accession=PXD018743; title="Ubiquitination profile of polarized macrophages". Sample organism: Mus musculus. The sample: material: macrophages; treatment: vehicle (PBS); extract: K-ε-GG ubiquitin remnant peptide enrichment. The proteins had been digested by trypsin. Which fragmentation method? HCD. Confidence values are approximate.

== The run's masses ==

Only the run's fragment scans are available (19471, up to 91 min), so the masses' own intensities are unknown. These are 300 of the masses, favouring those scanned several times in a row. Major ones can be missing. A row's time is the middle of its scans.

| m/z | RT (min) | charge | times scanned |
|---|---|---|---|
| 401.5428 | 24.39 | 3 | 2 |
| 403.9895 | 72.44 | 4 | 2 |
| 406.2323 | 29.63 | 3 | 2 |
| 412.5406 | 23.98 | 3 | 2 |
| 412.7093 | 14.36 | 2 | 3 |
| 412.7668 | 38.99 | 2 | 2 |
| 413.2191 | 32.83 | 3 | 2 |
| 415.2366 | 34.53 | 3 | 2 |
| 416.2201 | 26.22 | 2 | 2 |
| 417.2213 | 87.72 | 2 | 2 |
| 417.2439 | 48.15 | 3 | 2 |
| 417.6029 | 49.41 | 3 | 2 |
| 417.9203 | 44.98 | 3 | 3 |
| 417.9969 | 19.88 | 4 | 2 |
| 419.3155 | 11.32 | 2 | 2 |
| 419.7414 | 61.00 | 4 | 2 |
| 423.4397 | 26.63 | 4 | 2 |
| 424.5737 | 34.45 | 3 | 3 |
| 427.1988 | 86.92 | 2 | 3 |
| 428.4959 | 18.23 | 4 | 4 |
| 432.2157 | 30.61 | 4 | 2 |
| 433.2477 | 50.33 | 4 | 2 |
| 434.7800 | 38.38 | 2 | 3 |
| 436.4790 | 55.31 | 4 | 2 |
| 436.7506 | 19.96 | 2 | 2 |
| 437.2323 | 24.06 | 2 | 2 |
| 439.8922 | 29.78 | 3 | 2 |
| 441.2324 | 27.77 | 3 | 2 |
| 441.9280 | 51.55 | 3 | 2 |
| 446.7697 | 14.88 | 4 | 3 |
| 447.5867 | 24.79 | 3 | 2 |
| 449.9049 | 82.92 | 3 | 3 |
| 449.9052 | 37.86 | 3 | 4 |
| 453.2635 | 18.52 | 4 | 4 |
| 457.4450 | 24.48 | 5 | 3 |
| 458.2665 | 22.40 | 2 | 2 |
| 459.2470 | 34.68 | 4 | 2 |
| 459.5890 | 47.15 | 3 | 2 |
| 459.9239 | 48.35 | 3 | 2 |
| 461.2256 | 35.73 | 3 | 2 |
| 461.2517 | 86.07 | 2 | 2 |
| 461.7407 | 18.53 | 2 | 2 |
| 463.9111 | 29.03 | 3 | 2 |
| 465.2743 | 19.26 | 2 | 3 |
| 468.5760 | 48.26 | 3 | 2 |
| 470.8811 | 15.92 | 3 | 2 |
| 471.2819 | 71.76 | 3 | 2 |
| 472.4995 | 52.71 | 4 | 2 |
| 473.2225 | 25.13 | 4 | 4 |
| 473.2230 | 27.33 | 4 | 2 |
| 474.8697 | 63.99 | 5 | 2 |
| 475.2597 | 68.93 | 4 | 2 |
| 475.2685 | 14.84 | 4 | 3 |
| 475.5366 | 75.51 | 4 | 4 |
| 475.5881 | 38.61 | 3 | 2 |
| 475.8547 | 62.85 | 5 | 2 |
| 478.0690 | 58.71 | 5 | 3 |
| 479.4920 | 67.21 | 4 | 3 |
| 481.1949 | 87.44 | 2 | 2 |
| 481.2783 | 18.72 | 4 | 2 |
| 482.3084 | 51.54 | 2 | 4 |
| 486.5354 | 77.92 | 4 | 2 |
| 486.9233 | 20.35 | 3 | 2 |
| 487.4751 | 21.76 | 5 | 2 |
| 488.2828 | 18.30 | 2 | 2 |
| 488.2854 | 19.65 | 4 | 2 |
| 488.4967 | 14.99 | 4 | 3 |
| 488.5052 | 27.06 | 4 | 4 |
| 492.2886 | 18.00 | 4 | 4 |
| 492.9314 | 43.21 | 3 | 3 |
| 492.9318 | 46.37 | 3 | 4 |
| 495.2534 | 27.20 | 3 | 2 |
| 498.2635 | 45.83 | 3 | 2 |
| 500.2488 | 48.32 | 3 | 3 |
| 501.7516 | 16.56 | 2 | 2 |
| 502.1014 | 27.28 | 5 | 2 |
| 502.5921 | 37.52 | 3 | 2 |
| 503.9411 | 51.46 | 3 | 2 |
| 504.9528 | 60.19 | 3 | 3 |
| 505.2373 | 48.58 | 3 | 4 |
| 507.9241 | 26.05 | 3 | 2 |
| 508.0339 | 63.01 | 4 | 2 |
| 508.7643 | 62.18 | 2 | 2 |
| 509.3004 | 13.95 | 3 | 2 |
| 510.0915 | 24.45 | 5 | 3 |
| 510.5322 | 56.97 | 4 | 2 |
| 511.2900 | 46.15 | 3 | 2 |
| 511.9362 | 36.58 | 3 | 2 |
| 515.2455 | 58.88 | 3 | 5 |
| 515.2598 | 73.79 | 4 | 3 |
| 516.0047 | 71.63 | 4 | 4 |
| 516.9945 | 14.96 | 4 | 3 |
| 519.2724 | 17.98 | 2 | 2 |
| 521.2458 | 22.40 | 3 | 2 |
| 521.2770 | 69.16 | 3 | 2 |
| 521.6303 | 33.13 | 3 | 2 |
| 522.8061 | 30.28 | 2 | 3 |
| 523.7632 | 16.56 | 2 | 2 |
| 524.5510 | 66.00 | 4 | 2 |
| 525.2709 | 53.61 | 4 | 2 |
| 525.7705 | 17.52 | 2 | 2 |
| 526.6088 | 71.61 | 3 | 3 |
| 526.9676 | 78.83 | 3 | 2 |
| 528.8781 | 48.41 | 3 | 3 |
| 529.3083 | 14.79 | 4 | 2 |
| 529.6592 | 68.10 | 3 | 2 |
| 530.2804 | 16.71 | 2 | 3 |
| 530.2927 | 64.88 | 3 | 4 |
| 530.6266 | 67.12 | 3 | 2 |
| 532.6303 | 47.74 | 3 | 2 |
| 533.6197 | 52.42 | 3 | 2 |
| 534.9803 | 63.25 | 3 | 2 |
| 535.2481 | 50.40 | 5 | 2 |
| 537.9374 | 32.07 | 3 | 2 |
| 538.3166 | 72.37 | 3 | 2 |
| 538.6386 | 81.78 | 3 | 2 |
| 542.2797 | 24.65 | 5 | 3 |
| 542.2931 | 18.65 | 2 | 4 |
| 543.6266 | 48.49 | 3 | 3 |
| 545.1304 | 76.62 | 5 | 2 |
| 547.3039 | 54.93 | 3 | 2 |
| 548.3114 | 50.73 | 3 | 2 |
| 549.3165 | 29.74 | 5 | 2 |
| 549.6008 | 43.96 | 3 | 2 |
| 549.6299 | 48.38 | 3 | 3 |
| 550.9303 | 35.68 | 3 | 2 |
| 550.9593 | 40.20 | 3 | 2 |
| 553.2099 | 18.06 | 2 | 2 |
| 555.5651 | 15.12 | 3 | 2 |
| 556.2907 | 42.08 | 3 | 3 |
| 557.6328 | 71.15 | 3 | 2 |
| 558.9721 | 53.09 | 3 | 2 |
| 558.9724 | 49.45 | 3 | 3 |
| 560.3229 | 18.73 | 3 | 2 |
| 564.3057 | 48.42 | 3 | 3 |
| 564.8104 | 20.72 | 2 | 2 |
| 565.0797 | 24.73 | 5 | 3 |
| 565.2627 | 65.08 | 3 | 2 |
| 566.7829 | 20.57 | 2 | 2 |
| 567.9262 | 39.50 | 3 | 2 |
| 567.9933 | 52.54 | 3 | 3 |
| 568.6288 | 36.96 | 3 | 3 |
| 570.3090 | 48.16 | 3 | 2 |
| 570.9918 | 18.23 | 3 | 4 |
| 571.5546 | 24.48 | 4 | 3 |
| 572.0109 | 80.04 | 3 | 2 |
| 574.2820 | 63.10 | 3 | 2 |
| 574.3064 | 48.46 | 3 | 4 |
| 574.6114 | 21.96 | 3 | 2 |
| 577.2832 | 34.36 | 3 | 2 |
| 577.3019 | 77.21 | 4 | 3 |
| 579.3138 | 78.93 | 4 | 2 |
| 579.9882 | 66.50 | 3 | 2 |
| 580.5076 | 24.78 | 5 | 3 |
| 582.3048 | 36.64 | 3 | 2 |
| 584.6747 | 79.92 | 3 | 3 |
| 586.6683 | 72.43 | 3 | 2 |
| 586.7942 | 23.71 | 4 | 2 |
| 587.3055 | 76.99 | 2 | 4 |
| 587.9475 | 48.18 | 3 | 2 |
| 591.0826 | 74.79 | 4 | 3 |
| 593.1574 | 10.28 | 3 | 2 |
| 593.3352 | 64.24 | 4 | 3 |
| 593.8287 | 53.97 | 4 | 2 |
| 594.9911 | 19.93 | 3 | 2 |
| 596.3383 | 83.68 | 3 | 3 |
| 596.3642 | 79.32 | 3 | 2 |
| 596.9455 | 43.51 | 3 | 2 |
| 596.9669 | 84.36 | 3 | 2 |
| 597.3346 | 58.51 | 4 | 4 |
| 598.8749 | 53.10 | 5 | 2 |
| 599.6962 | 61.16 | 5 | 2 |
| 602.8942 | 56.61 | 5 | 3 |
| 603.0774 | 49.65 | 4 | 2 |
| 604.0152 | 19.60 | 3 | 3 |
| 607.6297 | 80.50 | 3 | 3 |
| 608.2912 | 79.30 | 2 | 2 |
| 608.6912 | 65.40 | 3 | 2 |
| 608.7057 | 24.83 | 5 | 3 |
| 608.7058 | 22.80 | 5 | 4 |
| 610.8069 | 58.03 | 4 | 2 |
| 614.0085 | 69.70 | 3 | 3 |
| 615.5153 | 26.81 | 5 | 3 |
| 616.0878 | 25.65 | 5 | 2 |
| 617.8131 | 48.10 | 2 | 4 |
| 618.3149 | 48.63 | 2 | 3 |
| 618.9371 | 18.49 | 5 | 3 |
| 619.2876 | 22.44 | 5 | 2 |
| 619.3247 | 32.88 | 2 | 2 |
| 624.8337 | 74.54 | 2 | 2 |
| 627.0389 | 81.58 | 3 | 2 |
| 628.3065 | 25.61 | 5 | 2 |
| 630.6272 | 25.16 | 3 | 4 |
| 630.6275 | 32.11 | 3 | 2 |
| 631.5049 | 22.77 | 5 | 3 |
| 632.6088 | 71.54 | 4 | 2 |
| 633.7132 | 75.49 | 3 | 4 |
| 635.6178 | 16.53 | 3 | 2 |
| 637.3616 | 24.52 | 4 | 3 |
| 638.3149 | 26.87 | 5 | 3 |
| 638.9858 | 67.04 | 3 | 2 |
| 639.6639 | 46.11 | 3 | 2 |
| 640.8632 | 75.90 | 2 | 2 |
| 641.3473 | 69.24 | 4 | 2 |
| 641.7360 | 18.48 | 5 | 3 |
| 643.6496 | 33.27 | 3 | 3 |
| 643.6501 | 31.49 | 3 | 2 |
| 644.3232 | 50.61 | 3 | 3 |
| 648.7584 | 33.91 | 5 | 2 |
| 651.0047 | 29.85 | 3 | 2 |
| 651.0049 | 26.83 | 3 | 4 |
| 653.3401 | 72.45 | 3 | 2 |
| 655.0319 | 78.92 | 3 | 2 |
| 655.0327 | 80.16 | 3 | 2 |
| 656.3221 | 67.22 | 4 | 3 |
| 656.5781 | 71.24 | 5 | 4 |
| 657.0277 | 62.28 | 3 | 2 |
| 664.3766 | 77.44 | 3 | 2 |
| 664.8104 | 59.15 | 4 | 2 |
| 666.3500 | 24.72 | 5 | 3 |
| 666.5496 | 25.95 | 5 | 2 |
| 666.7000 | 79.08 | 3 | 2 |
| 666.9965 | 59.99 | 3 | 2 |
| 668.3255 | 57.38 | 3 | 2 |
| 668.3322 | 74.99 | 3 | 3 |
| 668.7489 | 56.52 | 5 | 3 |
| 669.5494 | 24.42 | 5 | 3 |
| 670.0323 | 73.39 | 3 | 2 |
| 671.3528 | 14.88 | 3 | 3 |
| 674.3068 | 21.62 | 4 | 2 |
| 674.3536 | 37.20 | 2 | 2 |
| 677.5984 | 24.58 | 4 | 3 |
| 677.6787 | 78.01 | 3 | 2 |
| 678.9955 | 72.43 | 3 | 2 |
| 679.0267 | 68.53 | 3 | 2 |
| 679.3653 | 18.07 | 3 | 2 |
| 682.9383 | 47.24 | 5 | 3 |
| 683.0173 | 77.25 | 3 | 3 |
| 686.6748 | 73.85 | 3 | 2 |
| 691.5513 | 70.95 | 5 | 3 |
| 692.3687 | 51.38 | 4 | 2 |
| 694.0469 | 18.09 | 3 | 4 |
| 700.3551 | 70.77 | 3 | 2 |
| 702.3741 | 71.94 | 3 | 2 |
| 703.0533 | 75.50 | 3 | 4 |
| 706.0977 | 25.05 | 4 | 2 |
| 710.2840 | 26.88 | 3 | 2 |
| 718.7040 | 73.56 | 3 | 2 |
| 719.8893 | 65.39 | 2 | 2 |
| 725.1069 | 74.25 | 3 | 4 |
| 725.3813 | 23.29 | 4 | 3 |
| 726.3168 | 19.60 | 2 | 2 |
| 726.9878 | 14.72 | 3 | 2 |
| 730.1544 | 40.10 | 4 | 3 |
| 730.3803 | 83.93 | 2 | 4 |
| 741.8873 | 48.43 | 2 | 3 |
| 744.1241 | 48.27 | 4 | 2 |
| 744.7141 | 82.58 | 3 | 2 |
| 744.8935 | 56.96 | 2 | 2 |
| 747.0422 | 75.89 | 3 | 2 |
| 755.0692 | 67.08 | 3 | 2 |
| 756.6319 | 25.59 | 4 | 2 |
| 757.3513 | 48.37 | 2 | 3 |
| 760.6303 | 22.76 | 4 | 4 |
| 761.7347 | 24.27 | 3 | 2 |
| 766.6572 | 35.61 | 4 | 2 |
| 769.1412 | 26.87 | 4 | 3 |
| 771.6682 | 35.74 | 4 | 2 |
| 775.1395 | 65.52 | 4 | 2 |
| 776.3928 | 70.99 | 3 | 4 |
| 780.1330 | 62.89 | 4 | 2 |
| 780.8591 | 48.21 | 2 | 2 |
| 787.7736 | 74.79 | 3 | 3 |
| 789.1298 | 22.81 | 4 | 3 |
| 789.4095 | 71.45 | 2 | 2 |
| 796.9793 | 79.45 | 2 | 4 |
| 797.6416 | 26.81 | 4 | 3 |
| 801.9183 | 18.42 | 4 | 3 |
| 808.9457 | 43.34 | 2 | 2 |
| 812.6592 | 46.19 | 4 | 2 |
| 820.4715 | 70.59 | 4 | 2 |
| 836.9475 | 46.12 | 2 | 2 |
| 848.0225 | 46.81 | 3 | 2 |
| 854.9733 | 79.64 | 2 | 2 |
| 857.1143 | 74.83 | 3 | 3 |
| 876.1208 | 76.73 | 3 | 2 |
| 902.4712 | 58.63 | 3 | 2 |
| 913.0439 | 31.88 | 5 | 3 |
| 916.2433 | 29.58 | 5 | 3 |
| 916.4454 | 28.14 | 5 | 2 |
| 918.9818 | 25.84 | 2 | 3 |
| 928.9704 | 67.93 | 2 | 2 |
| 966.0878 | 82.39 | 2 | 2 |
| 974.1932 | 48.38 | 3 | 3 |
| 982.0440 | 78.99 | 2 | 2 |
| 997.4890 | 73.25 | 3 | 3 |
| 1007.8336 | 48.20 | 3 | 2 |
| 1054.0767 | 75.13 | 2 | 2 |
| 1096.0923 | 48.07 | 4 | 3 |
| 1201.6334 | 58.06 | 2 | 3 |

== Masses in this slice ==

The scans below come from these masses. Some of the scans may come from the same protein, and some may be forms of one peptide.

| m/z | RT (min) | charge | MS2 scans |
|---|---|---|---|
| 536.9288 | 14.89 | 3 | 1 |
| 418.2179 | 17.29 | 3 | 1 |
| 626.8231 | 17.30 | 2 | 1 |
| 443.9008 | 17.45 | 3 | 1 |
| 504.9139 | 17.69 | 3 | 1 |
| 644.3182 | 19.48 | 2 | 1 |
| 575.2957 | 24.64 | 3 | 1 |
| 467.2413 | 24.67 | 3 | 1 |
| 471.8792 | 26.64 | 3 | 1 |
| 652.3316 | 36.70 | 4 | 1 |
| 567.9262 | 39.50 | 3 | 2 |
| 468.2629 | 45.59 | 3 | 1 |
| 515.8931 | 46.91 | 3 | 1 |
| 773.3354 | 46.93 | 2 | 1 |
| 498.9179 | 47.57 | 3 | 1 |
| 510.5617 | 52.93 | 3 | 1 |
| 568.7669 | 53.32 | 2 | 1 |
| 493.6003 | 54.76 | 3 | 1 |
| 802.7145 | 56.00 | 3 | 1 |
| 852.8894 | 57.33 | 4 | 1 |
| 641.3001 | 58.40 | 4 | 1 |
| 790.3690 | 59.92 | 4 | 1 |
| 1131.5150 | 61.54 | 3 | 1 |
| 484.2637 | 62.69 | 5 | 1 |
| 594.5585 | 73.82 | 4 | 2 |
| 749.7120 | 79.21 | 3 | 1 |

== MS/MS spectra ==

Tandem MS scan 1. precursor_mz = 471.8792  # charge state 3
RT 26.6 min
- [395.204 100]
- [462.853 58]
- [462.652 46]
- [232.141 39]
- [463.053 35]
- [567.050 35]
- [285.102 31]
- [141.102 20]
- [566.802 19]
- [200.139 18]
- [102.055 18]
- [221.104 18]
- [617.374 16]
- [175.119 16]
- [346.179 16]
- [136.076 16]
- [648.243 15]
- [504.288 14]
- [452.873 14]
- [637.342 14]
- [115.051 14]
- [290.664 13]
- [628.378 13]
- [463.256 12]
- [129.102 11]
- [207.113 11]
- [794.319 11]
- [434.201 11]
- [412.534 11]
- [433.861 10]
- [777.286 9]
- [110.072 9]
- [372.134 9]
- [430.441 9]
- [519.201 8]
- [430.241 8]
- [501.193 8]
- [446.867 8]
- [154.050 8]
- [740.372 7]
Ions assigned: {"175.119": "y1", "232.141": "y2", "395.204": "y3", "637.342": "y4", "285.102": "b2", "372.134": "b3", "519.201": "b4", "648.243": "b5", "777.286": "b6", "221.104": "b2-CH4SO", "501.193": "b4-H2O", "102.055": "imm E", "110.072": "imm H", "136.076": "imm Y"}
Candidate peptides:
1. M[Oxidation]HSFEEK[GG]YGR, probability 99%
Source protein: FAS-associated factor 2 (Faf2, Q3TDN2)

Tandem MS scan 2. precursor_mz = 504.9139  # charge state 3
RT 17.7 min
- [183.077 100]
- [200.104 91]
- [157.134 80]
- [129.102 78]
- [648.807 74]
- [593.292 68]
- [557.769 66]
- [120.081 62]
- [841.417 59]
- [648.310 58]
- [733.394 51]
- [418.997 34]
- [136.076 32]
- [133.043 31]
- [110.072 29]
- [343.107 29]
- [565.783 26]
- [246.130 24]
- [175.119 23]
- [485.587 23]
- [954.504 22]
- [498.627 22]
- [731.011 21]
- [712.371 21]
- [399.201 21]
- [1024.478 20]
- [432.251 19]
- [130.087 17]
Ions assigned: {"712.371": "y5", "841.417": "y6", "954.504": "y7", "593.292": "y9(2+)", "200.104": "b2", "399.201": "b4", "557.769": "b9(2+)", "129.102": "y1-H2O", "130.087": "y1-NH3", "648.310": "y10-H2O(2+)", "648.807": "y10-NH3(2+)", "183.077": "b2-NH3", "110.072": "imm H", "133.043": "imm C(cam)"}
Candidate peptides:
1. AQQAC[Carbamidomethyl]IEAK[GG]HDK, probability 99%
Source protein: E3 ubiquitin-protein ligase CHIP (Stub1, Q9WUD1)

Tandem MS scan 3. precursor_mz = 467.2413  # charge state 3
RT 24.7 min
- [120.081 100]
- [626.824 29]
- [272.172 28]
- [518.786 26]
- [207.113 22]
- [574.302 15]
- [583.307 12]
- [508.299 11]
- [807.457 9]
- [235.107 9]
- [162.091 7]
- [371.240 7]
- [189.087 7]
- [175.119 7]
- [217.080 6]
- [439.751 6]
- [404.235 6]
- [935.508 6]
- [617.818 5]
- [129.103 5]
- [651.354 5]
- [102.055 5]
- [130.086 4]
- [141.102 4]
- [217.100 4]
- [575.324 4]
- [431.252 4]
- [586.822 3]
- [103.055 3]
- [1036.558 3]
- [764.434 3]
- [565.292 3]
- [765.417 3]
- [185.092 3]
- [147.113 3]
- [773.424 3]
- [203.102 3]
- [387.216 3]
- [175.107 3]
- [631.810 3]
Ions assigned: {"175.119": "y1", "272.172": "y2", "371.240": "y3", "508.299": "y4", "807.457": "y6", "404.235": "y6(2+)", "439.751": "y7(2+)", "935.508": "y8", "1036.558": "y9", "518.786": "y9(2+)", "583.307": "y10(2+)", "626.824": "y11(2+)", "235.107": "b2", "574.302": "y10-H2O(2+)", "617.818": "y11-H2O(2+)", "207.113": "a2", "189.087": "SE-CO internal", "217.080": "SE internal", "102.055": "imm E", "120.081": "imm F"}
Candidate peptides:
1. FSETGAGK[GG]HVPR, probability 99%
Source protein: Tubulin alpha-1A chain (Tuba1a, P68369) (or a close relative)

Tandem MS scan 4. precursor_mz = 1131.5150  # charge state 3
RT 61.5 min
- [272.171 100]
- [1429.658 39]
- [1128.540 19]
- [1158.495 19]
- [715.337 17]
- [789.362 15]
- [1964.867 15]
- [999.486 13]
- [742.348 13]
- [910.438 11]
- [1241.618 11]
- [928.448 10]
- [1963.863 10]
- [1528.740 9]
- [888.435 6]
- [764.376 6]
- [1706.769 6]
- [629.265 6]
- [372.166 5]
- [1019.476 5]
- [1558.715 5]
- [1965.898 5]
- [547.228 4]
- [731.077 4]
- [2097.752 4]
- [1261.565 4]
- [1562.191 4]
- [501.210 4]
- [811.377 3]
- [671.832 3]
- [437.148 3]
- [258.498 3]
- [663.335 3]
Ions assigned: {"272.171": "y2", "547.228": "y4", "789.362": "y5", "888.435": "y6", "1019.476": "y7", "1261.565": "y9", "1429.658": "y11", "715.337": "y11(2+)", "1558.715": "y12", "372.166": "b3", "501.210": "b4", "629.265": "b5", "742.348": "b6", "928.448": "b8", "999.486": "b9", "1128.540": "b10", "1241.618": "b11", "671.832": "b12(2+)", "764.376": "b14(2+)", "1963.863": "b17", "811.377": "b7-H2O", "910.438": "b8-H2O", "437.148": "C[Carbamidomethyl]FE internal", "1964.867": "b17 iso1"}
Candidate peptides:
1. AYHEQLSVAEITNAC[Carbamidomethyl]FEPANQMVK[GG]C[Carbamidomethyl]DPR, probability 99%
Source protein: Tubulin alpha-1A chain (Tuba1a, P68369) (or a close relative)

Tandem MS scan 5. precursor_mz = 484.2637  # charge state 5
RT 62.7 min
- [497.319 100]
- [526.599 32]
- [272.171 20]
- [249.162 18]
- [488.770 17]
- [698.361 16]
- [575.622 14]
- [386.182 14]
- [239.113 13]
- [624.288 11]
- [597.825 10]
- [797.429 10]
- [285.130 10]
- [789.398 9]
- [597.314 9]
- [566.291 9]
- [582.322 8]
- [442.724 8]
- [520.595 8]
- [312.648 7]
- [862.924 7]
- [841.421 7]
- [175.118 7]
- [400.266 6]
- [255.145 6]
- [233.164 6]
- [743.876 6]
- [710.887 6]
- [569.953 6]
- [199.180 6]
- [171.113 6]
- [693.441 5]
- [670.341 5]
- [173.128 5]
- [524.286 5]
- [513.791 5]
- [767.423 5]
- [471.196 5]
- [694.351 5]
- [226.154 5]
Ions assigned: {"175.118": "y1", "272.171": "y2", "400.266": "y3", "497.319": "y4", "249.162": "y4(2+)", "693.441": "y6", "513.791": "y9(2+)", "582.322": "y10(2+)", "710.887": "y13(2+)", "767.423": "y14(2+)", "239.113": "b2", "624.288": "b5", "312.648": "b5(2+)", "386.182": "b6(2+)", "442.724": "b7(2+)", "789.398": "b14(2+)", "526.599": "b14(3+)", "862.924": "b15(2+)", "575.622": "b15(3+)", "255.145": "y2-NH3", "171.113": "LG internal", "226.154": "PK internal", "471.196": "HGEF internal"}
Candidate peptides:
1. THTFHFLLGSIHGEFPVPKPR, probability 99%
Source protein: Non-structural maintenance of chromosomes element 4 (Nsmce4a, G3XA30)

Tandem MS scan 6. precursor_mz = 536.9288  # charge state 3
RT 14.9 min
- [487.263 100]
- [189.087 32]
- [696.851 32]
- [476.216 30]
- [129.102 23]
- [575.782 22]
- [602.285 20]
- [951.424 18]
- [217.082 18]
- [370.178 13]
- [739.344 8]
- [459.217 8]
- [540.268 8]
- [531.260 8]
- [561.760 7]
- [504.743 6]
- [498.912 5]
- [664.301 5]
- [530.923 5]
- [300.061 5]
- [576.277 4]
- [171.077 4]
Ions assigned: {"487.263": "y4", "602.285": "y5", "739.344": "y6", "370.178": "y6(2+)", "951.424": "y8", "476.216": "y8(2+)", "540.268": "y9(2+)", "575.782": "y10(2+)", "696.851": "y11(2+)", "217.082": "b2", "459.217": "b3", "561.760": "b9(2+)", "189.087": "a2", "530.923": "precursor-H2O(3+)", "531.260": "precursor-NH3(3+)"}
Candidate peptides:
1. SEK[GG]AKPDHDPNTR, probability 99%
Source protein: 5'-3' exoribonuclease 1 (Xrn1, P97789)

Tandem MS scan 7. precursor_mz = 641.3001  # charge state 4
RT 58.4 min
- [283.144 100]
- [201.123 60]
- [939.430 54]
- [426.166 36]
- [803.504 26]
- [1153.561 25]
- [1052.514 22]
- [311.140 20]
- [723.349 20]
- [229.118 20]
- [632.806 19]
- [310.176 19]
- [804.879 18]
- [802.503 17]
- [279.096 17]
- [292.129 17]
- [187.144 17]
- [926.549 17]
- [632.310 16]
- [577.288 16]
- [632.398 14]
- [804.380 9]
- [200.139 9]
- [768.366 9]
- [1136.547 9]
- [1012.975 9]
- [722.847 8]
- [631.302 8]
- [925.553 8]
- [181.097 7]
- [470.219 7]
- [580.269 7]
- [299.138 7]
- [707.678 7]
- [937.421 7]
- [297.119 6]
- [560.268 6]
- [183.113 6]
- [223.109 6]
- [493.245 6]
Ions assigned: {"310.176": "y2", "560.268": "y4", "631.302": "y5", "768.366": "y6", "939.430": "y8", "470.219": "y8(2+)", "1052.514": "y9", "1153.561": "y10", "577.288": "y10(2+)", "722.847": "y12(2+)", "804.380": "y13(2+)", "311.140": "b2", "426.166": "b3", "632.310": "y11-H2O(2+)", "632.806": "y11-NH3(2+)", "283.144": "a2", "183.113": "LS-H2O internal", "201.123": "LS internal", "229.118": "DL internal", "279.096": "YD internal", "292.129": "YQ internal", "580.269": "SSK[GG]Y internal", "804.879": "y13(2+) iso1"}
Candidate peptides:
1. FYDLSSK[GG]YYQTIGNHASYYK, probability 90%
Source protein: 26S proteasome non-ATPase regulatory subunit 13 (Psmd13, Q9WVJ2)

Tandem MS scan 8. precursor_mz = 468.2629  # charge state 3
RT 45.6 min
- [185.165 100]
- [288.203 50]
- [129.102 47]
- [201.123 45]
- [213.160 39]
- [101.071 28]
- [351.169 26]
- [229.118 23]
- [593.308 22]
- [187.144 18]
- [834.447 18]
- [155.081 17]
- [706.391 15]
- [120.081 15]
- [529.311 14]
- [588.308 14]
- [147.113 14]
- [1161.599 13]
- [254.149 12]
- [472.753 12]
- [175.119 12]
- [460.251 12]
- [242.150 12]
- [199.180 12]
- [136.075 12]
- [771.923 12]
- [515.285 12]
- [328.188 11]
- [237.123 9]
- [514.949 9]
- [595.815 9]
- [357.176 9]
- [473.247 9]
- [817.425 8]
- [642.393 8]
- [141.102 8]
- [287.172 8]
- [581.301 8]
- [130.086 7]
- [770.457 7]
Ions assigned: {"147.113": "y1", "351.169": "y3", "593.308": "y4", "706.391": "y5", "834.447": "y6", "595.815": "y9(2+)", "213.160": "b2", "328.188": "b3", "129.102": "y1-H2O", "130.086": "y1-NH3", "287.172": "y3-CH4SO", "529.311": "y4-CH4SO", "642.393": "y5-CH4SO", "817.425": "y6-NH3", "473.247": "y7-NH3(2+)", "185.165": "a2", "357.176": "DLQ internal", "101.071": "imm Q"}
Candidate peptides:
1. VLDLQQIK[GG]GM[Oxidation]K, probability 99%
Source protein: 26S proteasome non-ATPase regulatory subunit 13 (Psmd13, Q9WVJ2)

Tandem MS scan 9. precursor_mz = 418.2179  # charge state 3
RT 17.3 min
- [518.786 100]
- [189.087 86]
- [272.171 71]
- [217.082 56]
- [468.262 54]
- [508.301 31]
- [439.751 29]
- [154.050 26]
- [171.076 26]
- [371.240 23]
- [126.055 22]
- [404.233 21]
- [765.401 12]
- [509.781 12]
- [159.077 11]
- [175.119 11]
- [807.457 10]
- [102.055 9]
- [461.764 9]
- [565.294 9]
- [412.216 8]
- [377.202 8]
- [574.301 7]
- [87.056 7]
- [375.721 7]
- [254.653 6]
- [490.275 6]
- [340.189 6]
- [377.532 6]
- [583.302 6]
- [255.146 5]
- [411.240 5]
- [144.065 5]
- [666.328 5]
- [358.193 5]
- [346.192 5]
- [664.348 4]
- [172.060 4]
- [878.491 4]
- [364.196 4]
Against scan 3, the neutral mass is about 147.07 Da lighter. The peaks in common include that scan's y2, y3, y4, y6, y6(2+), y7(2+), y9(2+) and y10(2+).
Ions assigned: {"175.119": "y1", "272.171": "y2", "371.240": "y3", "508.301": "y4", "254.653": "y4(2+)", "375.721": "y5(2+)", "807.457": "y6", "404.233": "y6(2+)", "878.491": "y7", "439.751": "y7(2+)", "468.262": "y8(2+)", "518.786": "y9(2+)", "346.192": "y9(3+)", "583.302": "y10(2+)", "217.082": "b2", "255.146": "y2-NH3", "509.781": "y9-H2O(2+)", "574.301": "y10-H2O(2+)", "189.087": "a2", "412.216": "precursor-H2O(3+)", "159.077": "TG internal", "102.055": "imm E"}
Candidate peptides:
1. SETGAGK[GG]HVPR, probability 99%
Source protein: Tubulin alpha-1A chain (Tuba1a, P68369) (or a close relative)

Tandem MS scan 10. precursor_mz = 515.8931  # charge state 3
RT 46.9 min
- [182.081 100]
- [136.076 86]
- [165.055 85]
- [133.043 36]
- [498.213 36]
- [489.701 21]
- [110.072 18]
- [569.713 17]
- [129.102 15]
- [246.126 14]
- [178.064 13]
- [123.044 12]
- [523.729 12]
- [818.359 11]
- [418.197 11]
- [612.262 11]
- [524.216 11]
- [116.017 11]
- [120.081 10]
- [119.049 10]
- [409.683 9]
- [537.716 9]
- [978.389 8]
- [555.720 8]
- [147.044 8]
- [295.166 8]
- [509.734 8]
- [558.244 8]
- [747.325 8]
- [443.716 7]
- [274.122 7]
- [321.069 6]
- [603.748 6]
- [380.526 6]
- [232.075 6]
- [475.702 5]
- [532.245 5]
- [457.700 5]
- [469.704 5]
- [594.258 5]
Ions assigned: {"182.081": "y1", "295.166": "y2", "747.325": "b5", "818.359": "b6", "409.683": "b6(2+)", "978.389": "b7", "489.701": "b7(2+)", "569.713": "b8(2+)", "232.075": "AC[Carbamidomethyl] internal", "246.126": "C[Carbamidomethyl]L-CO internal", "274.122": "C[Carbamidomethyl]L internal", "321.069": "C[Carbamidomethyl]C[Carbamidomethyl] internal", "110.072": "imm H", "133.043": "imm C(cam)", "136.076": "imm Y"}
Candidate peptides:
1. HGK[GG]YM[Oxidation]AC[Carbamidomethyl]C[Carbamidomethyl]LLY, probability 99%
Source protein: Tubulin alpha-1A chain (Tuba1a, P68369) (or a close relative)

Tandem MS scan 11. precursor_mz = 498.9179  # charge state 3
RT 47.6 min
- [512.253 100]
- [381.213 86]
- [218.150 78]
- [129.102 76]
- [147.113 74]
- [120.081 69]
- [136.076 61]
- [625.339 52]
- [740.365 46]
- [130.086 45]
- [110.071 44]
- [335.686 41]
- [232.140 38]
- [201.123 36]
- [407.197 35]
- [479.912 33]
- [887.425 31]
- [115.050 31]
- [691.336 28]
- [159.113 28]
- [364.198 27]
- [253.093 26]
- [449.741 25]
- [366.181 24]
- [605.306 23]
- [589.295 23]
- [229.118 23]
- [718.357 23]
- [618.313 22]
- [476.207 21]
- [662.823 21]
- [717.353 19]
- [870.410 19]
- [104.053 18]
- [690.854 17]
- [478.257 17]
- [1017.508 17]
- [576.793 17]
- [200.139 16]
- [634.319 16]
Ions assigned: {"147.113": "y1", "218.150": "y2", "381.213": "y3", "512.253": "y4", "625.339": "y5", "740.365": "y6", "887.425": "y7", "691.336": "y10(2+)", "229.118": "b2", "366.181": "b3", "870.410": "b6", "129.102": "y1-H2O", "130.086": "y1-NH3", "200.139": "y2-H2O", "201.123": "a2", "253.093": "DH internal", "104.053": "imm M", "110.071": "imm H", "120.081": "imm F", "136.076": "imm Y"}
Candidate peptides:
1. LDHK[GG]FDLMYAK, probability 99%
Source protein: Tubulin alpha-1A chain (Tuba1a, P68369) (or a close relative)

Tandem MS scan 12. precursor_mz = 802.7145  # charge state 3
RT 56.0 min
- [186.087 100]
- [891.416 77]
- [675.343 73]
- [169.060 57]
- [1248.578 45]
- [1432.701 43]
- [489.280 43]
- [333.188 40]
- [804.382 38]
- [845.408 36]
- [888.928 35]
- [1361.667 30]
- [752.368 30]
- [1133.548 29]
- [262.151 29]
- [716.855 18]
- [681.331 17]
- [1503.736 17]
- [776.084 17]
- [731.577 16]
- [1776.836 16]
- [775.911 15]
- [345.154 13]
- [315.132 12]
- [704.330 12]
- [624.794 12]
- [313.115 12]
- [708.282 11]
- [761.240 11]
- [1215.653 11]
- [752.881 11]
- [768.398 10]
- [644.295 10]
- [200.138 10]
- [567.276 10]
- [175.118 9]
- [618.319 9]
Ions assigned: {"175.118": "y1", "262.151": "y2", "333.188": "y3", "489.280": "y5", "618.319": "y6", "675.343": "y7", "804.382": "y8", "891.416": "y9", "1133.548": "y10", "567.276": "y10(2+)", "1248.578": "y11", "624.794": "y11(2+)", "1361.667": "y12", "681.331": "y12(2+)", "1432.701": "y13", "716.855": "y13(2+)", "1503.736": "y14", "752.368": "y14(2+)", "845.408": "y15(2+)", "1776.836": "y16", "888.928": "y16(2+)", "186.087": "b2", "315.132": "b3", "169.060": "b2-NH3", "345.154": "SWA internal"}
Candidate peptides:
1. GQENSLSWAALDK[GG]SEGEGVASR via the M+1 peak, probability 95%
Source protein: 5'-3' exoribonuclease 1 (Xrn1, P97789)

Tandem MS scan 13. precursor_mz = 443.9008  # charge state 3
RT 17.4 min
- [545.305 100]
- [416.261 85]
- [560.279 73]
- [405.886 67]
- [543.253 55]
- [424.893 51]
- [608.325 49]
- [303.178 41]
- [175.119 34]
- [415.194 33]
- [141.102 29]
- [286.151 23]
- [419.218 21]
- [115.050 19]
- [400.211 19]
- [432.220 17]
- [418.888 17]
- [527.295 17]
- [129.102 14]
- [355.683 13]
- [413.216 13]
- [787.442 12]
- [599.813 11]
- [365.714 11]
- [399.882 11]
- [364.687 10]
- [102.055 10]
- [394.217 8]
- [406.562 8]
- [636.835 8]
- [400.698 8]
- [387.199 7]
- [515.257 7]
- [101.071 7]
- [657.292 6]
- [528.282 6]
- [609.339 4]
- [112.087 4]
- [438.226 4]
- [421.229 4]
Ions assigned: {"175.119": "y1", "303.178": "y2", "416.261": "y3", "545.305": "y4", "787.442": "y5", "286.151": "b2", "415.194": "b3", "543.253": "b4", "527.295": "y4-H2O", "528.282": "y4-NH3", "387.199": "a3", "515.257": "a4", "438.226": "precursor-NH3(3+)", "101.071": "imm Q", "102.055": "imm E", "112.087": "imm R-NH3"}
Candidate peptides:
1. REEQK[GG]ELQR, probability 99%
Source protein: Nitric oxide synthase-interacting protein (Nosip, Q9D6T0)

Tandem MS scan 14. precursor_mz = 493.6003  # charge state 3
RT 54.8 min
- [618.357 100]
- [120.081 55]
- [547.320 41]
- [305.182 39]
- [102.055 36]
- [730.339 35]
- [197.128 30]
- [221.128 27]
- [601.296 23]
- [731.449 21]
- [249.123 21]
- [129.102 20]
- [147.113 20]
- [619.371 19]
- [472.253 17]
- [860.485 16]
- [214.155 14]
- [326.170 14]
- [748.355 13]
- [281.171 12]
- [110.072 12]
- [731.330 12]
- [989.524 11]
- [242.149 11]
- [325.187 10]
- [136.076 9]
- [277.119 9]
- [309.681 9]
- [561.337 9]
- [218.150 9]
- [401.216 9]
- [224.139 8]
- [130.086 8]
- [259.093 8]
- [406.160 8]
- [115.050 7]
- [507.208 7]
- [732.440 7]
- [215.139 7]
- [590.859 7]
Ions assigned: {"147.113": "y1", "218.150": "y2", "305.182": "y3", "547.320": "y4", "618.357": "y5", "309.681": "y5(2+)", "731.449": "y6", "860.485": "y7", "989.524": "y8", "242.149": "b2", "748.355": "b6", "129.102": "y1-H2O", "130.086": "y1-NH3", "224.139": "b2-H2O", "325.187": "b3-H2O", "326.170": "b3-NH3", "472.253": "b4-H2O", "601.296": "b5-H2O", "730.339": "b6-H2O", "731.330": "b6-NH3", "214.155": "a2", "197.128": "LT-H2O internal", "215.139": "LT internal", "221.128": "TF-CO internal", "249.123": "TF internal", "259.093": "EE internal", "277.119": "FE internal", "401.216": "AK[GG]S internal", "406.160": "FEE internal", "507.208": "TFEE internal", "102.055": "imm E", "120.081": "imm F"}
Candidate peptides:
1. QLTFEEIAK[GG]SAK, probability 99%
Source protein: 26S proteasome non-ATPase regulatory subunit 13 (Psmd13, Q9WVJ2)

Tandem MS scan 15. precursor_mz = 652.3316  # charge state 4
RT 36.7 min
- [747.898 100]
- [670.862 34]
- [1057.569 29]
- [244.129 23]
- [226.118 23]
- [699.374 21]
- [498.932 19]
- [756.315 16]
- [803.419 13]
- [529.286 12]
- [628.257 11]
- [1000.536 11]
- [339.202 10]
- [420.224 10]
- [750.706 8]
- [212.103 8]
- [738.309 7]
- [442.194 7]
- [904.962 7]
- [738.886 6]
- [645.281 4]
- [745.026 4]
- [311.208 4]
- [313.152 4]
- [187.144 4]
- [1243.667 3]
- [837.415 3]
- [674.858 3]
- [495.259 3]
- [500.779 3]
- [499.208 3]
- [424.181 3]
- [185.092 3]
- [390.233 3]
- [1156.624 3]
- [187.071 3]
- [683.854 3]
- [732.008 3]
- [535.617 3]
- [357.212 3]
Ions assigned: {"390.233": "y3", "1000.536": "y8", "500.779": "y8(2+)", "1057.569": "y9", "529.286": "y9(2+)", "1156.624": "y10", "1243.667": "y11", "670.862": "y12(2+)", "699.374": "y13(2+)", "747.898": "y14(2+)", "498.932": "y14(3+)", "904.962": "y17(2+)", "750.706": "y21(3+)", "244.129": "b3", "357.212": "b4", "738.886": "y14-H2O(2+)", "803.419": "y15-NH3(2+)", "226.118": "b3-H2O", "339.202": "b4-H2O", "837.415": "b9-H2O", "185.092": "PS internal", "187.071": "EG internal", "212.103": "PN internal", "313.152": "PNT internal", "442.194": "PNTE internal", "495.259": "PGPSVG internal", "628.257": "PNTEGE internal"}
Candidate peptides:
1. AATLPNTEGEQPGPSVGPVGK[GG]DKDK, probability 75%
2. AATLPNTEGEQPGPSVGPVGKDK[GG]DK, probability 15%
Source protein: Nitric oxide synthase-interacting protein (Nosip, Q9D6T0)

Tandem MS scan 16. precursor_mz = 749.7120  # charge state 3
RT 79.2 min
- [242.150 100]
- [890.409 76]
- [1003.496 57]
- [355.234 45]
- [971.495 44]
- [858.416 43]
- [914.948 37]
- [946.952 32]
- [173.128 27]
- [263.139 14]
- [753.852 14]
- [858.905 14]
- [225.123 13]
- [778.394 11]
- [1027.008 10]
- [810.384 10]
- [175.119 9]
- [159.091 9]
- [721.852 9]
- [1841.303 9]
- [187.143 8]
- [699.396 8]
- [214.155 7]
Ions assigned: {"175.119": "y1", "753.852": "y12(2+)", "810.384": "y13(2+)", "890.409": "y14(2+)", "946.952": "y15(2+)", "1003.496": "y16(2+)", "242.150": "b2", "355.234": "b3", "721.852": "y12-CH4SO(2+)", "778.394": "y13-CH4SO(2+)", "914.948": "y15-CH4SO(2+)", "971.495": "y16-CH4SO(2+)", "225.123": "b2-NH3", "214.155": "a2"}
Candidate peptides:
1. IQLLC[Carbamidomethyl]LM[Oxidation]EMTFTRPANHR, probability 45%
2. IQLLC[Carbamidomethyl]LMEM[Oxidation]TFTRPANHR, probability 40%
Source protein: 26S proteasome non-ATPase regulatory subunit 13 (Psmd13, Q9WVJ2)

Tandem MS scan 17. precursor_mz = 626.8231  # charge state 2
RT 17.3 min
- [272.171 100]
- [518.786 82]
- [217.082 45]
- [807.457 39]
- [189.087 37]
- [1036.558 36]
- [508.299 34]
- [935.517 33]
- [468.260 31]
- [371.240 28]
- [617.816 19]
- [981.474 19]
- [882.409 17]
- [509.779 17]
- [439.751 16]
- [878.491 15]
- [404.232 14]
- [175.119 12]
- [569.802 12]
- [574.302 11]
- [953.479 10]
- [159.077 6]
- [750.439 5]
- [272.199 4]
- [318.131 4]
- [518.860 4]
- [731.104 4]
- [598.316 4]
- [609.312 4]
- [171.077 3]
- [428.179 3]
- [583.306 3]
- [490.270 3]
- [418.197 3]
The same neutral mass as scan 9, at another charge and at about the same time. Recurring here: scan 9's y4, y6, y6(2+), y7, y7(2+), y8(2+), y9(2+) and y10(2+).
Ions assigned: {"175.119": "y1", "272.171": "y2", "371.240": "y3", "508.299": "y4", "750.439": "y5", "807.457": "y6", "404.232": "y6(2+)", "878.491": "y7", "439.751": "y7(2+)", "935.517": "y8", "468.260": "y8(2+)", "1036.558": "y9", "518.786": "y9(2+)", "583.306": "y10(2+)", "217.082": "b2", "318.131": "b3", "882.409": "b8", "981.474": "b9", "509.779": "y9-H2O(2+)", "574.302": "y10-H2O(2+)", "428.179": "b5-H2O", "189.087": "a2", "953.479": "a9", "617.816": "precursor-H2O(2+)", "159.077": "TG internal"}
Candidate peptides:
1. SETGAGK[GG]HVPR, probability 99%
Source protein: Tubulin alpha-1A chain (Tuba1a, P68369) (or a close relative)

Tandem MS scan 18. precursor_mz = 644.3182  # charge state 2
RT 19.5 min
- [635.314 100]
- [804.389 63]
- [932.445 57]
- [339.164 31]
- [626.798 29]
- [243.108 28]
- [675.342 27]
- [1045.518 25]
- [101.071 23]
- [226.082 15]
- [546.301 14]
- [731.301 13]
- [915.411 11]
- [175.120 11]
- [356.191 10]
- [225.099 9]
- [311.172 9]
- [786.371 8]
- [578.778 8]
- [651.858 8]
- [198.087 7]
Ions assigned: {"175.120": "y1", "546.301": "y3", "675.342": "y4", "804.389": "y5", "932.445": "y6", "1045.518": "y7", "243.108": "b2", "356.191": "b3", "786.371": "y5-H2O", "915.411": "y6-NH3", "225.099": "b2-H2O", "226.082": "b2-NH3", "339.164": "b3-NH3", "101.071": "a1", "635.314": "precursor-H2O(2+)"}
Candidate peptides:
1. QNLQEEK[GG]ER, probability 99%
Source protein: FAS-associated factor 2 (Faf2, Q3TDN2)

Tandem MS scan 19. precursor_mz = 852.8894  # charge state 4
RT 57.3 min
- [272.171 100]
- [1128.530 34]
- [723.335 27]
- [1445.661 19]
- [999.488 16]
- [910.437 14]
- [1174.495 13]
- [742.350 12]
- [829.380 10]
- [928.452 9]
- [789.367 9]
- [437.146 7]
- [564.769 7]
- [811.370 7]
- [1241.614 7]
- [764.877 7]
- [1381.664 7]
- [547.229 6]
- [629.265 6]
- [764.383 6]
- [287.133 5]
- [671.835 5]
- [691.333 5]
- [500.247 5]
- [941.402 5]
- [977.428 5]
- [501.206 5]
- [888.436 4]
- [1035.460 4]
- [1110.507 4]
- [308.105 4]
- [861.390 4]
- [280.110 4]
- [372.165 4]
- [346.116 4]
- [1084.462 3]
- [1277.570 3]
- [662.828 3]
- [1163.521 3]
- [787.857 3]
Against scan 4, the neutral mass is about 16.01 Da heavier. Recurring here: that scan's b9, b10, b11, b12(2+), y2, y4, y5 and y6. Shifted by that mass, divided by the ion's charge: scan 4's y7 to 1035.460, y9 to 1277.570, y11 to 1445.661, y11(2+) to 723.335.
Ions assigned: {"272.171": "y2", "547.229": "y4", "789.367": "y5", "888.436": "y6", "1035.460": "y7", "1163.521": "y8", "1277.570": "y9", "1445.661": "y11", "723.335": "y11(2+)", "787.857": "y12(2+)", "861.390": "y13(2+)", "941.402": "y14(2+)", "1084.462": "y17(2+)", "372.165": "b3", "501.206": "b4", "629.265": "b5", "742.350": "b6", "829.380": "b7", "928.452": "b8", "999.488": "b9", "500.247": "b9(2+)", "1128.530": "b10", "564.769": "b10(2+)", "1241.614": "b11", "671.835": "b12(2+)", "1381.664": "y11-CH4SO", "691.333": "y11-CH4SO(2+)", "811.370": "b7-H2O", "910.437": "b8-H2O", "662.828": "b12-H2O(2+)", "280.110": "C[Carbamidomethyl]F-CO internal", "287.133": "TNA internal", "308.105": "C[Carbamidomethyl]F internal", "346.116": "NAC[Carbamidomethyl] internal", "437.146": "C[Carbamidomethyl]FE internal"}
Candidate peptides:
1. AYHEQLSVAEITNAC[Carbamidomethyl]FEPANQM[Oxidation]VK[GG]C[Carbamidomethyl]DPR, probability 99%
Source protein: Tubulin alpha-1A chain (Tuba1a, P68369) (or a close relative)

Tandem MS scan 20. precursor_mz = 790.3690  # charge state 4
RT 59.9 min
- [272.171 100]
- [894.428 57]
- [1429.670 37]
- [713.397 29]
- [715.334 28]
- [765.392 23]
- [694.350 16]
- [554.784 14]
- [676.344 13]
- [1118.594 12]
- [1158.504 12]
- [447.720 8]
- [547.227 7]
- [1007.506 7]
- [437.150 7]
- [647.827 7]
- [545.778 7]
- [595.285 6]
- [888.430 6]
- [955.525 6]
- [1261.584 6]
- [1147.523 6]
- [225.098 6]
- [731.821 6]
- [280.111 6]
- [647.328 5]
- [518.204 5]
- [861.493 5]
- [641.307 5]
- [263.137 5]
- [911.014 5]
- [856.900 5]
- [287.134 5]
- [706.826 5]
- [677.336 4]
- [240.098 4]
Against scan 4, the neutral mass is about 234.08 Da lighter. Recurring here: scan 4's y2, y4, y6, y9, y11 and y11(2+). Shifted by that mass, divided by the ion's charge: scan 4's b9 to 765.392 (b7 here), b12(2+) to 554.784 (b10(2+) here), b14(2+) to 647.328 (b12(2+) here).
Ions assigned: {"272.171": "y2", "547.227": "y4", "888.430": "y6", "1147.523": "y8", "1261.584": "y9", "1429.670": "y11", "715.334": "y11(2+)", "595.285": "b5", "694.350": "b6", "765.392": "b7", "894.428": "b8", "447.720": "b8(2+)", "1007.506": "b9", "554.784": "b10(2+)", "647.328": "b12(2+)", "706.826": "y11-NH3(2+)", "676.344": "b6-H2O", "677.336": "b6-NH3", "545.778": "b10-H2O(2+)", "856.900": "b15-NH3(2+)", "287.134": "TNA internal", "437.150": "C[Carbamidomethyl]FE internal", "518.204": "K[GG]C[Carbamidomethyl]D internal", "641.307": "PANQMV internal", "647.827": "b12(2+) iso1"}
Candidate peptides:
1. HEQLSVAEITNAC[Carbamidomethyl]FEPANQMVK[GG]C[Carbamidomethyl]DPR, probability 99%
Source protein: Tubulin alpha-1A chain (Tuba1a, P68369) (or a close relative)

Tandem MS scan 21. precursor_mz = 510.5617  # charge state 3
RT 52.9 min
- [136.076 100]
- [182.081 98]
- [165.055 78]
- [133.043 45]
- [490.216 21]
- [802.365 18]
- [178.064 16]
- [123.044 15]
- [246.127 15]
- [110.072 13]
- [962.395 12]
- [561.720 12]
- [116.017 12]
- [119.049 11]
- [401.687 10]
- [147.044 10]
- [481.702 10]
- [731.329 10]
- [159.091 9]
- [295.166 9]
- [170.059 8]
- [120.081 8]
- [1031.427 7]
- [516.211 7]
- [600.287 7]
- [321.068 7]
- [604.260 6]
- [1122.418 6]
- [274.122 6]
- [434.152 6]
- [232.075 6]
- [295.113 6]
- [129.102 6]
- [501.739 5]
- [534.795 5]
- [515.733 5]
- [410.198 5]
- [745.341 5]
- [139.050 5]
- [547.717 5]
Against scan 10, the neutral mass is about 15.99 Da lighter. Recurring here: scan 10's y1 and y2. Shifted by that mass, divided by the ion's charge: that scan's b5 to 731.329, b6 to 802.365, b6(2+) to 401.687, b7 to 962.395, b7(2+) to 481.702.
Ions assigned: {"182.081": "y1", "295.166": "y2", "600.287": "b4", "731.329": "b5", "802.365": "b6", "401.687": "b6(2+)", "962.395": "b7", "481.702": "b7(2+)", "1122.418": "b8", "561.720": "b8(2+)", "232.075": "AC[Carbamidomethyl] internal", "246.127": "C[Carbamidomethyl]L-CO internal", "274.122": "C[Carbamidomethyl]L internal", "295.113": "YM internal", "321.068": "C[Carbamidomethyl]C[Carbamidomethyl] internal", "434.152": "C[Carbamidomethyl]C[Carbamidomethyl]L internal", "110.072": "imm H", "133.043": "imm C(cam)", "136.076": "imm Y"}
Candidate peptides:
1. HGK[GG]YMAC[Carbamidomethyl]C[Carbamidomethyl]LLY, probability 99%
Source protein: Tubulin alpha-1A chain (Tuba1a, P68369) (or a close relative)

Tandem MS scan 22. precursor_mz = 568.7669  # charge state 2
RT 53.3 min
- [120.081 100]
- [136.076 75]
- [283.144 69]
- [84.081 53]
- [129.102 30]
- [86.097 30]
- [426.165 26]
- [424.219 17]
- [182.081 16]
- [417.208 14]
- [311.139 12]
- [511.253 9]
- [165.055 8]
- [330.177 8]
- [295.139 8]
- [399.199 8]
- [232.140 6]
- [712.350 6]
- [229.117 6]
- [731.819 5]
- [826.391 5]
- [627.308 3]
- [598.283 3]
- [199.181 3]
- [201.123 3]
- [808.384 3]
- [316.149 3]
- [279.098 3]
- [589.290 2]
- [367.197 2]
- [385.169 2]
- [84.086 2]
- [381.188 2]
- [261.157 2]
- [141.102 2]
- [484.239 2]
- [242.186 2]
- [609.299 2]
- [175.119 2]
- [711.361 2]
Ions assigned: {"182.081": "y1", "424.219": "y2", "511.253": "y3", "598.283": "y4", "711.361": "y5", "826.391": "y6", "311.139": "b2", "426.165": "b3", "808.384": "y6-H2O", "283.144": "a2", "201.123": "LS internal", "229.117": "DL internal", "279.098": "YD internal", "316.149": "DLS internal", "330.177": "SK[GG] internal", "399.199": "SSK[GG]-H2O internal", "417.208": "SSK[GG] internal", "86.097": "imm L/I", "120.081": "imm F", "136.076": "imm Y"}
Candidate peptides:
1. FYDLSSK[GG]Y, probability 99%
Source protein: 26S proteasome non-ATPase regulatory subunit 13 (Psmd13, Q9WVJ2)

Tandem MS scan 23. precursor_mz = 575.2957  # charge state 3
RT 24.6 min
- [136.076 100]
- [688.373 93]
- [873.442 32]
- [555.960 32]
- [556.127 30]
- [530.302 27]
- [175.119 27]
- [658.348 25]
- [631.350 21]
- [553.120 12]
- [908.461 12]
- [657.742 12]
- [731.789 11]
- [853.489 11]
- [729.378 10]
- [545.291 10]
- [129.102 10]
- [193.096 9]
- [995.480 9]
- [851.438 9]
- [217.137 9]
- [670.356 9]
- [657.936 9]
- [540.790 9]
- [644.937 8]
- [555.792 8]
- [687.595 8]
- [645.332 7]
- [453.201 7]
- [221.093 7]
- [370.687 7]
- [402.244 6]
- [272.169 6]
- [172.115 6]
Ions assigned: {"175.119": "y1", "402.244": "y3", "530.302": "y4", "631.350": "y5", "688.373": "y6", "851.438": "y7", "908.461": "y8", "995.480": "y9", "658.348": "b5", "729.378": "b6", "873.442": "b8", "670.356": "y6-H2O", "193.096": "GY-CO internal", "221.093": "GY internal", "136.076": "imm Y"}
Candidate peptides:
1. KK[GG]DTAASGYGTQNIR, probability 90%
2. K[GG]KDTAASGYGTQNIR, probability 10%
Source protein: Nitric oxide synthase-interacting protein (Nosip, Q9D6T0)

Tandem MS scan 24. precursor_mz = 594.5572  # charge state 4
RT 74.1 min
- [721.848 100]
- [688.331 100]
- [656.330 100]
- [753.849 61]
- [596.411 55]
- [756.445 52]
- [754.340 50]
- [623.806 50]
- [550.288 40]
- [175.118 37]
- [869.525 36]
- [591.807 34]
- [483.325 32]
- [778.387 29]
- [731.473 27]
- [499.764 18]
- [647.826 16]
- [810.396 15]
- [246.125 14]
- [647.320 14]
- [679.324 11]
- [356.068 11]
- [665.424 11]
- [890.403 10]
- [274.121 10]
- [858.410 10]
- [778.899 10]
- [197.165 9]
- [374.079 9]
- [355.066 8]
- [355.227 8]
Ions assigned: {"175.118": "y1", "499.764": "y8(2+)", "550.288": "y9(2+)", "623.806": "y10(2+)", "688.331": "y11(2+)", "753.849": "y12(2+)", "810.396": "y13(2+)", "890.403": "y14(2+)", "483.325": "b4", "596.411": "b5", "756.445": "b6", "869.525": "b7", "591.807": "y10-CH4SO(2+)", "656.330": "y11-CH4SO(2+)", "679.324": "y11-H2O(2+)", "721.848": "y12-CH4SO(2+)", "778.387": "y13-CH4SO(2+)", "858.410": "y14-CH4SO(2+)", "246.125": "LC[Carbamidomethyl]-CO internal", "274.121": "LC[Carbamidomethyl] internal"}
Candidate peptides:
1. KIQLLC[Carbamidomethyl]LMEM[Oxidation]TFTRPANHR, probability 99%
Source protein: 26S proteasome non-ATPase regulatory subunit 13 (Psmd13, Q9WVJ2)

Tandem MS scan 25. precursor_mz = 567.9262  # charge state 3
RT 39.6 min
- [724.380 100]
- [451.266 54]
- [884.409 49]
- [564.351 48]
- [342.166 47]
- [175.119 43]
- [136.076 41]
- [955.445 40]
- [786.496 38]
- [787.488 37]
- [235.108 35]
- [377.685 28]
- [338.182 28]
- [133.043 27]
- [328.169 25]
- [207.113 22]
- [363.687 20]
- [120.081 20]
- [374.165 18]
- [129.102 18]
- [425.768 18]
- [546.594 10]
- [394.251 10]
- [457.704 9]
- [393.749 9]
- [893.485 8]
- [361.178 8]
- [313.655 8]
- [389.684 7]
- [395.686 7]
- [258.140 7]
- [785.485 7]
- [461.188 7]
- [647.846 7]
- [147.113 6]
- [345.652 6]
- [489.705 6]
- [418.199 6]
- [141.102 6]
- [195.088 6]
Ions assigned: {"175.119": "y1", "338.182": "y2", "451.266": "y3", "564.351": "y4", "724.380": "y5", "884.409": "y6", "955.445": "y7", "195.088": "b2", "374.165": "b5(2+)", "546.594": "precursor-CH4SO(3+)", "133.043": "imm C(cam)", "136.076": "imm Y"}
Candidate peptides:
1. HGK[GG]YM[Oxidation]AC[Carbamidomethyl]C[Carbamidomethyl]LLYR, probability 99%
Source protein: Tubulin alpha-1A chain (Tuba1a, P68369) (or a close relative)

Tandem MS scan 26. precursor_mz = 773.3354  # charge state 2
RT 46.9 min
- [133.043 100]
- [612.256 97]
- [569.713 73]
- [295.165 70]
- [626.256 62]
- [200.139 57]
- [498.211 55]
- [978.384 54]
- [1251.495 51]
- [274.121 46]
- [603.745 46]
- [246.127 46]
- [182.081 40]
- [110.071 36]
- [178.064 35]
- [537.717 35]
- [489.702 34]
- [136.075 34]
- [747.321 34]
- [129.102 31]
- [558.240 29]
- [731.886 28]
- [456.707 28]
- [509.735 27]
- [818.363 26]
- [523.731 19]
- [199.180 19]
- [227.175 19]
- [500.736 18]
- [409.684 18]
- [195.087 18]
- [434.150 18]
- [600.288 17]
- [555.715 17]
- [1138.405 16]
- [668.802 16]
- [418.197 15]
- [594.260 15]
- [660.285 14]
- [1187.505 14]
Same neutral mass as scan 10, in a different charge state and at about the same time. The peaks in common include scan 10's b5, b6, b6(2+), b7, b7(2+), b8(2+), y1 and y2.
Ions assigned: {"182.081": "y1", "295.165": "y2", "195.087": "b2", "600.288": "b4", "747.321": "b5", "818.363": "b6", "409.684": "b6(2+)", "978.384": "b7", "489.702": "b7(2+)", "1138.405": "b8", "569.713": "b8(2+)", "1251.495": "b9", "626.256": "b9(2+)", "1187.505": "b9-CH4SO", "199.180": "LL-CO internal", "227.175": "LL internal", "246.127": "C[Carbamidomethyl]L-CO internal", "274.121": "C[Carbamidomethyl]L internal", "434.150": "C[Carbamidomethyl]C[Carbamidomethyl]L internal", "110.071": "imm H", "133.043": "imm C(cam)", "136.075": "imm Y"}
Candidate peptides:
1. HGK[GG]YM[Oxidation]AC[Carbamidomethyl]C[Carbamidomethyl]LLY, probability 99%
Source protein: Tubulin alpha-1A chain (Tuba1a, P68369) (or a close relative)

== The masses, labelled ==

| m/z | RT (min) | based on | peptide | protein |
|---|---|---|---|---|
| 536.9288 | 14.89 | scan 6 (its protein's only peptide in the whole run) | SEK[GG]AKPDHDPNTR | Xrn1 (rests on one peptide) |
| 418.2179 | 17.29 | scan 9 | SETGAGK[GG]HVPR | Tuba1a (or a close relative) |
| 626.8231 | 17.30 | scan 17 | SETGAGK[GG]HVPR | Tuba1a (or a close relative) |
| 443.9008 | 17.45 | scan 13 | REEQK[GG]ELQR | Nosip |
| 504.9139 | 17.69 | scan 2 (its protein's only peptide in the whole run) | AQQAC[Carbamidomethyl]IEAK[GG]HDK | Stub1 (rests on one peptide) |
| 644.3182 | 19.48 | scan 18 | QNLQEEK[GG]ER | Faf2 |
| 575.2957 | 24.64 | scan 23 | KK[GG]DTAASGYGTQNIR (site uncertain) | Nosip |
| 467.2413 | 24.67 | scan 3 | FSETGAGK[GG]HVPR | Tuba1a (or a close relative) |
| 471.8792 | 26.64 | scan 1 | M[Oxidation]HSFEEK[GG]YGR | Faf2 |
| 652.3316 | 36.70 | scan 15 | AATLPNTEGEQPGPSVGPVGK[GG]DKDK (site uncertain) | Nosip |
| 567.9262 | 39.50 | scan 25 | HGK[GG]YM[Oxidation]AC[Carbamidomethyl]C[Carbamidomethyl]LLYR | Tuba1a (or a close relative) |
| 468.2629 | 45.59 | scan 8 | VLDLQQIK[GG]GM[Oxidation]K | Psmd13 |
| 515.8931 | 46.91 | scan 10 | HGK[GG]YM[Oxidation]AC[Carbamidomethyl]C[Carbamidomethyl]LLY | Tuba1a (or a close relative) |
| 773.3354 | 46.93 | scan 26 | HGK[GG]YM[Oxidation]AC[Carbamidomethyl]C[Carbamidomethyl]LLY | Tuba1a (or a close relative) |
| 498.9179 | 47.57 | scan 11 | LDHK[GG]FDLMYAK | Tuba1a (or a close relative) |
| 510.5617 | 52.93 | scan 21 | HGK[GG]YMAC[Carbamidomethyl]C[Carbamidomethyl]LLY | Tuba1a (or a close relative) |
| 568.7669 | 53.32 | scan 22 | FYDLSSK[GG]Y | Psmd13 |
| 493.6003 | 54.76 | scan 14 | QLTFEEIAK[GG]SAK | Psmd13 |
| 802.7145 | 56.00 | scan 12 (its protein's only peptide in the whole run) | GQENSLSWAALDK[GG]SEGEGVASR via the M+1 peak | Xrn1 (rests on one peptide) |
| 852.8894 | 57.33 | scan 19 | AYHEQLSVAEITNAC[Carbamidomethyl]FEPANQM[Oxidation]VK[GG]C[Carbamidomethyl]DPR | Tuba1a (or a close relative) |
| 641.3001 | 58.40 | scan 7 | FYDLSSK[GG]YYQTIGNHASYYK | Psmd13 |
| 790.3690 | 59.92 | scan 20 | HEQLSVAEITNAC[Carbamidomethyl]FEPANQMVK[GG]C[Carbamidomethyl]DPR | Tuba1a (or a close relative) |
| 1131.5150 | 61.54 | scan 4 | AYHEQLSVAEITNAC[Carbamidomethyl]FEPANQMVK[GG]C[Carbamidomethyl]DPR | Tuba1a (or a close relative) |
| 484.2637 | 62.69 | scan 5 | THTFHFLLGSIHGEFPVPKPR | Nsmce4a |
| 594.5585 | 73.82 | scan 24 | KIQLLC[Carbamidomethyl]LMEM[Oxidation]TFTRPANHR | Psmd13 |
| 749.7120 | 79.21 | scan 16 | IQLLC[Carbamidomethyl]LM[Oxidation]EMTFTRPANHR (site uncertain) | Psmd13 |

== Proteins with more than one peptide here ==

- Scans 1 and 18: 2 peptides of FAS-associated factor 2 (Faf2, Q3TDN2). These scans cover residues 140-149 and 337-345 of its 445 residues.
- Scans 3, 4, 9, 10, 11, 17, 19, 20, 21, 25 and 26: 7 peptides of Tubulin alpha-1A chain (Tuba1a, P68369). These scans cover residues 53-64, 281-320 and 391-401 of its 451 residues. Each could also come from a close relative.
- Scans 6 and 12: 2 peptides of 5'-3' exoribonuclease 1 (Xrn1, P97789). These scans cover residues 187-199 and 392-413 of its 1719 residues.
- Scans 7, 8, 14, 16, 22 and 24: 6 peptides of 26S proteasome non-ATPase regulatory subunit 13 (Psmd13, Q9WVJ2). These scans cover residues 155-174, 271-301 and 340-350 of its 376 residues.
- Scans 13, 15 and 23: 3 peptides of Nitric oxide synthase-interacting protein (Nosip, Q9D6T0). These scans cover residues 20-34, 96-104 and 133-157 of its 301 residues.